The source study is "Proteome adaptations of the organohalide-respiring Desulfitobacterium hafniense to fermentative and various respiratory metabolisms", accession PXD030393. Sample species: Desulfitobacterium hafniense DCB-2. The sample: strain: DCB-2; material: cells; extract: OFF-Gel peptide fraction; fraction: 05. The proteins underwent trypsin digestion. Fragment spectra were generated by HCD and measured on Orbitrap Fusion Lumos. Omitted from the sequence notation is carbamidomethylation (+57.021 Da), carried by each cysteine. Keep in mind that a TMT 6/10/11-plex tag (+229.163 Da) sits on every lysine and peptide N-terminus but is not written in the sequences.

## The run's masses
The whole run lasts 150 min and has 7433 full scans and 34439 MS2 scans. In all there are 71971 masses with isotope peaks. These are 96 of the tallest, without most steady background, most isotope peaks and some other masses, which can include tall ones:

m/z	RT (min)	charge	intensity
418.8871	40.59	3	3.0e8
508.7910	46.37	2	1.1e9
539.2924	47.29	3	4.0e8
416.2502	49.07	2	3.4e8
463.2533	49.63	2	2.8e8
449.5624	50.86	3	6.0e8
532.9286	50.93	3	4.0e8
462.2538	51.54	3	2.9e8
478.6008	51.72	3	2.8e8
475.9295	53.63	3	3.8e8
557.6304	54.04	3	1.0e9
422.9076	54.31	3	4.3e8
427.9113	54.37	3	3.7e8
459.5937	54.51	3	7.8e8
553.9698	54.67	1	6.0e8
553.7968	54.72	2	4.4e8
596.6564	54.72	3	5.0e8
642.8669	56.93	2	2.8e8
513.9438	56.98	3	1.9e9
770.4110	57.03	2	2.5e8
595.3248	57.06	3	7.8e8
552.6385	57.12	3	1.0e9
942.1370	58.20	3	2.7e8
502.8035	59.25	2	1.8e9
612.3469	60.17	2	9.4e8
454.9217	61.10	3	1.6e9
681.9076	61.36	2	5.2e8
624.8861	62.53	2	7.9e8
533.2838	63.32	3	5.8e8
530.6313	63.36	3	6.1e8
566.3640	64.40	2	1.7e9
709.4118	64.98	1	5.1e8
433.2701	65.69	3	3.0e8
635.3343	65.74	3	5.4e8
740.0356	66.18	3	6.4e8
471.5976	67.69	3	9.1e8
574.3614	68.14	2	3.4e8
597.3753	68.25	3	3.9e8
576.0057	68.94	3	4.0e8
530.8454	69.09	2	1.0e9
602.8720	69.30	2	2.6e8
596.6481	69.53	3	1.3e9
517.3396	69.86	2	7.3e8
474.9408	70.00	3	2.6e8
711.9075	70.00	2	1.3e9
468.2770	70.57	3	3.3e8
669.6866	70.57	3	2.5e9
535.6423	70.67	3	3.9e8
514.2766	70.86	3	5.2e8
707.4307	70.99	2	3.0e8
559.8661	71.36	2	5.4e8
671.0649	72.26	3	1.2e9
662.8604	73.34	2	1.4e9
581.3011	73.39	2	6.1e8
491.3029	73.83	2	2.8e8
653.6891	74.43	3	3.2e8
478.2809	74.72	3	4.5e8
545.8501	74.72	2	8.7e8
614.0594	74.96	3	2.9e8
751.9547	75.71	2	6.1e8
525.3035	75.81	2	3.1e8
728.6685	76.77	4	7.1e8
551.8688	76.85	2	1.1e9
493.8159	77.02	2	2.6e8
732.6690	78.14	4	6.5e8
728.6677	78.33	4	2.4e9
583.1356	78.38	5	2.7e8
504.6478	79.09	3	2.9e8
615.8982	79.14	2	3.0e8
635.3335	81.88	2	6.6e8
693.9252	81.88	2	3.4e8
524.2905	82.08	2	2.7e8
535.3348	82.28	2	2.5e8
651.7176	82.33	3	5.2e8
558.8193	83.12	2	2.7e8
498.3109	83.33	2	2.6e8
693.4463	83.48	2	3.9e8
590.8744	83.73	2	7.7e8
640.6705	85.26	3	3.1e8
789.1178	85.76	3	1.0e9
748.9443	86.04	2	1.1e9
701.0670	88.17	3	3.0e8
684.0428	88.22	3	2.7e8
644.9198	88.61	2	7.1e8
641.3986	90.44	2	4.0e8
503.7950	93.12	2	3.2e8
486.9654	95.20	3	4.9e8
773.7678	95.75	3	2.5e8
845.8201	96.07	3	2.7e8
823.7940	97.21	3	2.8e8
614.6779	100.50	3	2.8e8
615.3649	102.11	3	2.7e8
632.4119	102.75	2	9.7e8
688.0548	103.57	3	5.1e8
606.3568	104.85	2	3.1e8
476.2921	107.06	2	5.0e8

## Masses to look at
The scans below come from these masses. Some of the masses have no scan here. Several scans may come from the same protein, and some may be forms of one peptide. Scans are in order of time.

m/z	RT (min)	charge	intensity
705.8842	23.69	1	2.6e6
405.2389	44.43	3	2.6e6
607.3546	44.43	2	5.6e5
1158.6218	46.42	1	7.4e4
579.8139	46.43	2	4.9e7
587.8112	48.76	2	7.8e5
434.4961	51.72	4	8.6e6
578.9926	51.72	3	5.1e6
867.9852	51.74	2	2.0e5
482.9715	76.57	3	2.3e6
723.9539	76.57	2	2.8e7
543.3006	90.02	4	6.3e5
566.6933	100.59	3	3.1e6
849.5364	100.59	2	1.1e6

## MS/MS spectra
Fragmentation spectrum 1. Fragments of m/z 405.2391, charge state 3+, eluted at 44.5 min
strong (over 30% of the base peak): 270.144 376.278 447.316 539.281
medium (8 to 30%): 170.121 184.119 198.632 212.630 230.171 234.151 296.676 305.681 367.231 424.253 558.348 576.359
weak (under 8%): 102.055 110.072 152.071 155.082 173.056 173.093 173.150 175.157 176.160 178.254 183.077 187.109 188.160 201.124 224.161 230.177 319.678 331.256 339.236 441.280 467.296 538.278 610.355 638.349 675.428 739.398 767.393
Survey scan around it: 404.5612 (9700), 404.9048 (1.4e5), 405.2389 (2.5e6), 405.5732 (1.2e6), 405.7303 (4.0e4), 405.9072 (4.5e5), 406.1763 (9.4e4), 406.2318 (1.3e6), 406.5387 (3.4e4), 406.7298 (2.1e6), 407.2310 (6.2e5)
Peptide candidates:
* HGDVEAK (very high, 99%)
Explained peaks: 102.06 E immonium; 110.07 H immonium; 173.06 GD internal; 184.12 b1++; 212.63 b2++; 224.16 y2++; 230.17 whole tag; 270.14 b3++; 319.68 b4++; 339.24 a1+; 367.23 b1+; 376.28 y1+; 424.25 b2+; 447.32 y2+; 539.28 b3+; 558.35 y3-H2O+; 576.36 y3+; 610.36 a4+; 638.35 b4+; 675.43 y4+; 739.40 a5+; 767.39 b5+

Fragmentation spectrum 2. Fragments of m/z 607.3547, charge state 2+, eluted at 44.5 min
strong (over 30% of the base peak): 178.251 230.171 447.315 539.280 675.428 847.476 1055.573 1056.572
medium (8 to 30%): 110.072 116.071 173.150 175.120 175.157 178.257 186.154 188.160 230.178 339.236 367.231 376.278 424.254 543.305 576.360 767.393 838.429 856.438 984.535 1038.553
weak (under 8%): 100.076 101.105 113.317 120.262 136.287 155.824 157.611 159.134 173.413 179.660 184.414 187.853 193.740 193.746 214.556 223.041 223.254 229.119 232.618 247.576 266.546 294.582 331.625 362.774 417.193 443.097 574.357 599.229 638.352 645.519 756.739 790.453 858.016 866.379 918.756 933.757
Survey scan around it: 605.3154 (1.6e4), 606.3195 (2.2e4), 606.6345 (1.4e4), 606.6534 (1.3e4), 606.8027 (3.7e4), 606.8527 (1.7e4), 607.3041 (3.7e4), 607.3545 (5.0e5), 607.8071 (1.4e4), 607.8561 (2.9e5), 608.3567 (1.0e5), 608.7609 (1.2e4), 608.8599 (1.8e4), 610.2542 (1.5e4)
Same neutral mass as scan 1, at another charge and at about the same time. Recurring here: that scan's b2+, b3+, b4+, b5+, y1+, y2+, y3+ and y4+.
Peptide candidates:
* HGDVEAK (very high, 99%)
Explained peaks: 110.07 H immonium; 230.17 whole tag; 339.24 a1+; 367.23 b1+; 376.28 y1+; 424.25 b2+; 447.32 y2+; 539.28 b3+; 576.36 y3+; 638.35 b4+; 675.43 y4+; 767.39 b5+; 790.45 y5+; 838.43 b6+; 847.48 y6+

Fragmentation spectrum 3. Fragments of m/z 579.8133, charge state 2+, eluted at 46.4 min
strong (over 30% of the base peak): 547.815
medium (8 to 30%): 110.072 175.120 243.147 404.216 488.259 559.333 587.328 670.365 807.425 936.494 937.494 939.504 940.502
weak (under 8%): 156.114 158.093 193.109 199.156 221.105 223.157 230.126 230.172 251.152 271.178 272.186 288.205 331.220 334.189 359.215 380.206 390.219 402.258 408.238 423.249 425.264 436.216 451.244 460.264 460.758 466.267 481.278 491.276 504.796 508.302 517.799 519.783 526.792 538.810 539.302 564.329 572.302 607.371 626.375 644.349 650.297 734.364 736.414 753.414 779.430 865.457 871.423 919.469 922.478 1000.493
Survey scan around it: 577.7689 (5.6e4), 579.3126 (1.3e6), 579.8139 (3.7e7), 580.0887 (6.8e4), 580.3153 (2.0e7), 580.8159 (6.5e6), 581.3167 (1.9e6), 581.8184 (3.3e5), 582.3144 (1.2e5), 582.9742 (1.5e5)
Peptide candidates:
* EEVM(+15.99)HIR (very high, 99%)
Explained peaks: 110.07 H immonium; 158.09 y1-NH3+; 175.12 y1+; 230.17 whole tag; 271.18 y2-NH3+; 288.21 y2+; 331.22 a1+; 359.22 b1+; 408.24 y3-NH3+; 425.26 y3+; 436.22 b5++; 460.26 a2+; 488.26 b2+; 508.30 y4-CH4SO+; 547.82 parent-CH4SO++; 559.33 a3+; 572.30 y4+; 587.33 b3+; 607.37 y5-CH4SO+; 670.37 b4-CH4SO+; 734.36 b4+; 736.41 y6-CH4SO+; 807.43 b5-CH4SO+; 871.42 b5+

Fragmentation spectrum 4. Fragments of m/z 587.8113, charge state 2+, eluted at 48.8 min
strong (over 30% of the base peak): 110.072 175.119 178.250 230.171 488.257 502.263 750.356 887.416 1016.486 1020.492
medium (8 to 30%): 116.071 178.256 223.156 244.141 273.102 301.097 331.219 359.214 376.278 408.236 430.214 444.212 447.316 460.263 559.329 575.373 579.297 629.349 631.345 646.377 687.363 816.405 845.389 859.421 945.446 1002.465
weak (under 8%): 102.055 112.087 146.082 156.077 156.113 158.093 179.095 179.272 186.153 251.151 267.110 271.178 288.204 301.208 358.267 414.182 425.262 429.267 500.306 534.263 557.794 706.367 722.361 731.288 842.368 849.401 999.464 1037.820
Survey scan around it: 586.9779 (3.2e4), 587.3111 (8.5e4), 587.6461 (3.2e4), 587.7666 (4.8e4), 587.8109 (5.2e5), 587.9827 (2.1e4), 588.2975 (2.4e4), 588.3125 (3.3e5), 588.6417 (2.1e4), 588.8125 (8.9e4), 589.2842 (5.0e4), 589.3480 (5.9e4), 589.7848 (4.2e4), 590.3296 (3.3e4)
Relative to scan 3, this peptide measures about 16.00 Da heavier. Shared peaks include scan 3's b1+, b2+, y1+, y2+ and y3+. Moved by the same mass, divided by the ion's charge: scan 3's b4+ to 750.36, b5+ to 887.42, b5++ to 444.21.
Peptide candidates:
* EEVM(+31.99)HIR (high, 85%)
* something else (very low, 15%)
Explained peaks: 102.06 E immonium; 110.07 H immonium; 112.09 R-NH3 immonium; 158.09 y1-NH3+; 175.12 y1+; 223.16 HI-CO internal; 230.17 whole tag; 251.15 HI internal; 271.18 y2-NH3+; 273.10 M(+31.99)H-CO internal; 288.20 y2+; 301.10 M(+31.99)H internal; 331.22 a1+; 359.21 b1+; 408.24 y3-NH3+; 414.18 M(+31.99)HI internal; 425.26 y3+; 444.21 b5++; 460.26 a2+; 488.26 b2+; 559.33 a3+; 579.30 parent-NH3++; 687.36 y5+; 722.36 a4+; 750.36 b4+; 816.41 y6+; 859.42 a5+; 887.42 b5+

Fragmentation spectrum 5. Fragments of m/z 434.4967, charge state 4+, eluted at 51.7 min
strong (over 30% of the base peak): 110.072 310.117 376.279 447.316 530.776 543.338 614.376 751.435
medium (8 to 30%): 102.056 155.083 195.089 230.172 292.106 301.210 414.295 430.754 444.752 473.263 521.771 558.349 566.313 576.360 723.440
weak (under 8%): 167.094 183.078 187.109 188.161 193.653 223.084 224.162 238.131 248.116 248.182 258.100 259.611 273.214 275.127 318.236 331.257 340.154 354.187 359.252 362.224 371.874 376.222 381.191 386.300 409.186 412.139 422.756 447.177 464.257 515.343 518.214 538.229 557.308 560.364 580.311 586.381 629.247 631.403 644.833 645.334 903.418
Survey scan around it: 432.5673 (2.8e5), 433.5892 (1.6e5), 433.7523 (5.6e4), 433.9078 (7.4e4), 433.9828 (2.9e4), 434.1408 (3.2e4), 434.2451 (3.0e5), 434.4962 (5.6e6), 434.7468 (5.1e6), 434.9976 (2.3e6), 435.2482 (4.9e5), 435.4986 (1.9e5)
Relative to scan 1, the neutral mass is about 521.26 Da heavier. The peaks in common include scan 1's y1+, y2+, y2++ and y3+. Shifted by that mass, divided by the ion's charge: scan 1's b1++ to 444.75 (b6++ here), b2++ to 473.26 (b7++ here), b3++ to 530.78 (b8++ here), b4++ to 580.31 (b9++ here).
Peptide candidates:
* AIEAHHGDVEAK (very high, 99%)
Explained peaks: 102.06 E immonium; 110.07 H immonium; 167.09 HG-CO internal; 195.09 HG internal; 224.16 y2++; 230.17 whole tag; 273.21 a1+; 275.13 HH internal; 301.21 b1+; 310.12 HGD internal; 354.19 b8+++; 359.25 y1-NH3+; 376.22 b5++; 376.28 y1+; 386.30 a2+; 409.19 HGDV internal; 414.30 b2+; 444.75 b6++; 447.18 HHGD internal; 447.32 y2+; 464.26 b7-H2O++; 473.26 b7++; 515.34 a3+; 521.77 b8-H2O++; 530.78 b8++; 543.34 b3+; 558.35 y3-H2O+; 576.36 y3+; 580.31 b9++; 586.38 a4+; 614.38 b4+; 644.83 b10++; 645.33 b10++ 13C; 723.44 a5+; 751.44 b5+

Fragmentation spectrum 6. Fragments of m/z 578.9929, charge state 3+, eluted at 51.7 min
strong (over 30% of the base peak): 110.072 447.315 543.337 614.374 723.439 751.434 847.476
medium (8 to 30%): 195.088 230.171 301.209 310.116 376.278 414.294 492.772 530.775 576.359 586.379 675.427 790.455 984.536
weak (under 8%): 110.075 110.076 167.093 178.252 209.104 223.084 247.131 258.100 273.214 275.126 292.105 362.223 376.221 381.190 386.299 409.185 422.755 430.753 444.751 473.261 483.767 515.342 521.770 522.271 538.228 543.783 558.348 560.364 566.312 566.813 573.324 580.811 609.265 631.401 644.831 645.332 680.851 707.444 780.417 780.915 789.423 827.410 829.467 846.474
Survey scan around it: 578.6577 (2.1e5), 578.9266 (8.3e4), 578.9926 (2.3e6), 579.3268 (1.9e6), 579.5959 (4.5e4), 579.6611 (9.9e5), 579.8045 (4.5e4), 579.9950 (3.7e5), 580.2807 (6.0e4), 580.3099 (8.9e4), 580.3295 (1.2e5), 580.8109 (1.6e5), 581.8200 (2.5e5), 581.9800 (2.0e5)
Same neutral mass as scan 5, in a different charge state and at about the same time. Shared peaks include that scan's b5++, b6++, b7++, b8++, b10++, y1+, y2+ and y3+.
Peptide candidates:
* AIEAHHGDVEAK (very high, 99%)
Explained peaks: 110.07 H immonium; 167.09 HG-CO internal; 195.09 HG internal; 209.10 AH internal; 230.17 whole tag; 247.13 HH-CO internal; 273.21 a1+; 275.13 HH internal; 301.21 b1+; 310.12 HGD internal; 376.22 b5++; 376.28 y1+; 386.30 a2+; 409.19 HGDV internal; 414.29 b2+; 444.75 b6++; 447.32 y2+; 473.26 b7++; 483.77 y7-H2O++; 492.77 y7++; 515.34 a3+; 521.77 b8-H2O++; 522.27 b8-H2O++ 13C; 530.78 b8++; 543.34 b3+; 558.35 y3-H2O+; 576.36 y3+; 586.38 a4+; 614.37 b4+; 644.83 b10++; 645.33 b10++ 13C; 675.43 y4+; 723.44 a5+; 751.43 b5+; 790.46 y5+; 829.47 y6-H2O+; 847.48 y6+; 984.54 y7+

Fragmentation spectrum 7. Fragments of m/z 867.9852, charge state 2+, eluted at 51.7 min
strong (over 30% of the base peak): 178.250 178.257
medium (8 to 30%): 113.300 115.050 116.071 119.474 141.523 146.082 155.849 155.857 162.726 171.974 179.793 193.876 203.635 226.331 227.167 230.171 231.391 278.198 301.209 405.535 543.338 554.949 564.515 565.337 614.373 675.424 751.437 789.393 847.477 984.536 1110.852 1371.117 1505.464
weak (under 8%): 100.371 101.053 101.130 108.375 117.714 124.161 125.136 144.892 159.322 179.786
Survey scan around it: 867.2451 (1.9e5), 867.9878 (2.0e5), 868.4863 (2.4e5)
The same neutral mass as scan 6, at another charge and at about the same time. The peaks in common include scan 6's b1+, b3+, b4+, b5+, y4+, y6+ and y7+.
Peptide candidates:
* AIEAHHGDVEAK (very high, 99%)
Explained peaks: 230.17 whole tag; 301.21 b1+; 543.34 b3+; 614.37 b4+; 675.42 y4+; 751.44 b5+; 847.48 y6+; 984.54 y7+

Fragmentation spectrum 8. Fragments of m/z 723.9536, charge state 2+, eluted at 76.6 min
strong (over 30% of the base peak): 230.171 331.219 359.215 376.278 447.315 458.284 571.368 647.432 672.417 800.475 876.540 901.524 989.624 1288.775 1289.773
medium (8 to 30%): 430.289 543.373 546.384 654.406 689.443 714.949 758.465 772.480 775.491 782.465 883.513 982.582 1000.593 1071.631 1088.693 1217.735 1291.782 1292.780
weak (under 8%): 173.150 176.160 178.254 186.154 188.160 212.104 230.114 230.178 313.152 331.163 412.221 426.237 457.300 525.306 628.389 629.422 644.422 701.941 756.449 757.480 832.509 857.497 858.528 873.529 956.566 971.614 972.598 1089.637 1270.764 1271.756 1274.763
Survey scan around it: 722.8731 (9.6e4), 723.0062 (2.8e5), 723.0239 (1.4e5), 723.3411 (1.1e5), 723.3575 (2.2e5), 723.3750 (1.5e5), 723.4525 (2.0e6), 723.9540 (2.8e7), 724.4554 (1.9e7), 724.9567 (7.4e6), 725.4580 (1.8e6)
Peptide candidates:
* EVLTQTVAK (very high, 99%)
Explained peaks: 212.10 TQ-H2O internal; 230.11 TQ internal; 230.17 whole tag; 313.15 TQT-H2O internal; 331.16 TQT internal; 331.22 a1+; 359.22 b1+; 376.28 y1+; 430.29 a2+; 447.32 y2+; 458.28 b2+; 543.37 a3+; 546.38 y3+; 571.37 b3+; 629.42 y4-H2O+; 644.42 a4+; 647.43 y4+; 654.41 b4-H2O+; 672.42 b4+; 714.95 parent-H2O++; 757.48 y5-H2O+; 758.47 y5-NH3+; 772.48 a5+; 775.49 y5+; 782.47 b5-H2O+; 800.48 b5+; 858.53 y6-H2O+; 873.53 a6+; 876.54 y6+; 883.51 b6-H2O+; 901.52 b6+; 971.61 y7-H2O+; 972.60 y7-NH3+; 982.58 b7-H2O+; 989.62 y7+; 1000.59 b7+; 1071.63 b8+; 1088.69 y8+

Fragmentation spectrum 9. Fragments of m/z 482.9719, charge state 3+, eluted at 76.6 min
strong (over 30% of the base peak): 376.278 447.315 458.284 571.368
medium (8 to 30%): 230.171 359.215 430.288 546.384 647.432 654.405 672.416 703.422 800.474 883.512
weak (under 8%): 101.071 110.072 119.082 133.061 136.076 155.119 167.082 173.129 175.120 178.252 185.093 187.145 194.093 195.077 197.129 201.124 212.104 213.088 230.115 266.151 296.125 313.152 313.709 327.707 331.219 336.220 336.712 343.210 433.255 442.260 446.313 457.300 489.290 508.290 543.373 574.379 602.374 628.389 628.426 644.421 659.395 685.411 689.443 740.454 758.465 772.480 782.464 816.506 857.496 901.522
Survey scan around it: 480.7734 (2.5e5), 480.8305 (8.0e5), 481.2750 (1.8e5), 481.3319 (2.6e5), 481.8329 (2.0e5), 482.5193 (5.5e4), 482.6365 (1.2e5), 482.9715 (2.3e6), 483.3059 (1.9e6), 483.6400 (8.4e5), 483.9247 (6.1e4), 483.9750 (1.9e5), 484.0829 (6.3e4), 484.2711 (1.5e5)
Same neutral mass as scan 8, in a different charge state and at about the same time. Recurring here: scan 8's b3+, b4+, b5+, b6+, y1+, y2+, y3+ and y4+.
Peptide candidates:
* EVLTQTVAK (very high, 99%)
Explained peaks: 101.07 Q immonium; 173.13 TV-CO internal; 201.12 TV internal; 212.10 TQ-H2O internal; 230.12 TQ internal; 230.17 whole tag; 331.22 a1+; 359.22 b1+; 376.28 y1+; 430.29 a2+; 447.32 y2+; 458.28 b2+; 543.37 a3+; 546.38 y3+; 571.37 b3+; 644.42 a4+; 647.43 y4+; 654.41 b4-H2O+; 672.42 b4+; 758.47 y5-NH3+; 772.48 a5+; 782.46 b5-H2O+; 800.47 b5+; 883.51 b6-H2O+; 901.52 b6+

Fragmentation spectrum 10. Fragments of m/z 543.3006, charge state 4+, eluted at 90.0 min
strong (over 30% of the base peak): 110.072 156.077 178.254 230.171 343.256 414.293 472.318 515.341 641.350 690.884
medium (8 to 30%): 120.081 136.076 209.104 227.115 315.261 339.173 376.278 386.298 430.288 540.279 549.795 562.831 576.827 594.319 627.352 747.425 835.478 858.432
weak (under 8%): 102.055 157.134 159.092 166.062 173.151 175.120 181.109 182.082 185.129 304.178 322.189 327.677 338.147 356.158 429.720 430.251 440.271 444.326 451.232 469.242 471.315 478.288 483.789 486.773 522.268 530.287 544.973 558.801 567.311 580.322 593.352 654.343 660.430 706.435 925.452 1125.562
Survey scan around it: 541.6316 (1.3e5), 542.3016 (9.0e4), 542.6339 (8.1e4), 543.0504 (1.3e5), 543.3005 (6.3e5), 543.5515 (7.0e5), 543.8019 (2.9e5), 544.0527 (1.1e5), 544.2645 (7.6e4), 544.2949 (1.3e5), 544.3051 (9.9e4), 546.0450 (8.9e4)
Peptide candidates:
* YKESWEVIHAIEAH (very high, 99%)
Explained peaks: 102.06 E immonium; 110.07 H immonium; 136.08 Y immonium; 156.08 y1+; 159.09 W immonium; 209.10 y2-H2O+; 227.12 y2+; 230.17 whole tag; 322.19 IHA internal; 338.15 y3-H2O+; 339.17 y6++; 356.16 y3+; 440.27 b3++; 451.23 y4-H2O+; 469.24 y4+; 483.79 b4++; 522.27 y5-H2O+; 540.28 y5+; 576.83 b5++; 641.35 b6++; 690.88 b7++; 747.43 b8++

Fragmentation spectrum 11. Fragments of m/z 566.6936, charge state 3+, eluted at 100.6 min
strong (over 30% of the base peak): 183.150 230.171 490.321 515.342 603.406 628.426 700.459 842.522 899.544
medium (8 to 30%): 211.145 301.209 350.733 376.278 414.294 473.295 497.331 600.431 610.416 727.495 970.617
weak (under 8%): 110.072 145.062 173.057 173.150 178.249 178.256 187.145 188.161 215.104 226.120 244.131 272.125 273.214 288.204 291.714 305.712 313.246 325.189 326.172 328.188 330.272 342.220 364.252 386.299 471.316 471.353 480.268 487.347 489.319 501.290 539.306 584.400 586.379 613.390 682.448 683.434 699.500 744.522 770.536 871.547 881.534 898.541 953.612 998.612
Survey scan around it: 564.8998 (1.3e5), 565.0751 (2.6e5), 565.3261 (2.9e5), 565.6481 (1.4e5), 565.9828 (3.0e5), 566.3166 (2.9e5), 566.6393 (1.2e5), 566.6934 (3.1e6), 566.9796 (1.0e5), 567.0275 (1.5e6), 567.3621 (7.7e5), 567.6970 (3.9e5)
Peptide candidates:
* ALTLVDGVPINK (very high, 99%)
Explained peaks: 145.06 DG-CO internal; 173.06 DG internal; 183.15 PI-CO internal; 211.15 PI internal; 215.10 VD internal; 230.17 whole tag; 272.13 VDG internal; 273.21 a1+; 301.21 b1+; 325.19 PIN internal; 328.19 LVD internal; 342.22 y4-NH3++; 350.73 y4++; 376.28 y1+; 386.30 a2+; 414.29 b2+; 473.30 y2-NH3+; 487.35 a3+; 490.32 y2+; 497.33 b3-H2O+; 515.34 b3+; 586.38 y3-NH3+; 600.43 a4+; 603.41 y3+; 610.42 b4-H2O+; 628.43 b4+; 682.45 y4-H2O+; 683.43 y4-NH3+; 699.50 a5+; 700.46 y4+; 727.50 b5+; 842.52 b6+; 871.55 a7+; 881.53 b7-H2O+; 899.54 b7+; 970.62 a8+; 998.61 b8+

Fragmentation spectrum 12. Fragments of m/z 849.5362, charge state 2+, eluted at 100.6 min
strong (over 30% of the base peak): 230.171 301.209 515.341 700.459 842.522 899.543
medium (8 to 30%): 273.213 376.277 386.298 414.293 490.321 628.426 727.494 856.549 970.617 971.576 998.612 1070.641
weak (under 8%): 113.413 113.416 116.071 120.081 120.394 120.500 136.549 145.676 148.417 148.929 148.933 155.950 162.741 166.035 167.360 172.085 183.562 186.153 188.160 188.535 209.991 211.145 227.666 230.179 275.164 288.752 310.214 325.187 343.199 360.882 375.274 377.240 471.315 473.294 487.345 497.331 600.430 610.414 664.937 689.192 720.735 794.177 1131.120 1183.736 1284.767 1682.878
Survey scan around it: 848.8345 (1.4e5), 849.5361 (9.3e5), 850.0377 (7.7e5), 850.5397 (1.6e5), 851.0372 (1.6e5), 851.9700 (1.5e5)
Same neutral mass as scan 11, in a different charge state and at about the same time. Shared peaks include scan 11's b4+, b5+, b6+, b7+, b8+, y1+, y2+ and y4+.
Peptide candidates:
* ALTLVDGVPINK (very high, 99%)
Explained peaks: 211.15 PI internal; 230.17 whole tag; 273.21 a1+; 301.21 b1+; 310.21 VPI internal; 325.19 PIN internal; 376.28 y1+; 386.30 a2+; 414.29 b2+; 473.29 y2-NH3+; 487.35 a3+; 490.32 y2+; 497.33 b3-H2O+; 515.34 b3+; 600.43 a4+; 610.41 b4-H2O+; 628.43 b4+; 700.46 y4+; 727.49 b5+; 842.52 b6+; 856.55 y6+; 899.54 b7+; 970.62 a8+; 971.58 y7+; 998.61 b8+; 1070.64 y8+; 1183.74 y9+; 1284.77 y10+

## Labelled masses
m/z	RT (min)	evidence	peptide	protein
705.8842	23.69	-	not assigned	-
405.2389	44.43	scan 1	HGDVEAK	rny
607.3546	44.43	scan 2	HGDVEAK	rny
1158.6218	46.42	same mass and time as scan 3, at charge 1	EEVM(+15.99)HIR	rny
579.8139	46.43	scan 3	EEVM(+15.99)HIR	rny
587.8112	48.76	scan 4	EEVM(+31.99)HIR	rny
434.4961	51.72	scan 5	AIEAHHGDVEAK	rny
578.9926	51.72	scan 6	AIEAHHGDVEAK	rny
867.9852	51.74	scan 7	AIEAHHGDVEAK	rny
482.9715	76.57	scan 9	EVLTQTVAK	rny
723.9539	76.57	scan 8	EVLTQTVAK	rny
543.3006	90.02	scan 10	YKESWEVIHAIEAH	rny
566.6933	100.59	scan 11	ALTLVDGVPINK	ilvE
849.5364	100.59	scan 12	ALTLVDGVPINK	ilvE

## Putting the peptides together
- Scans 1, 2, 3, 4, 5, 6, 7, 8, 9 and 10: 5 peptides of Ribonuclease Y (rny, Q24W62). These scans cover residues 75-81, 135-143 and 397-417 of its 524 residues.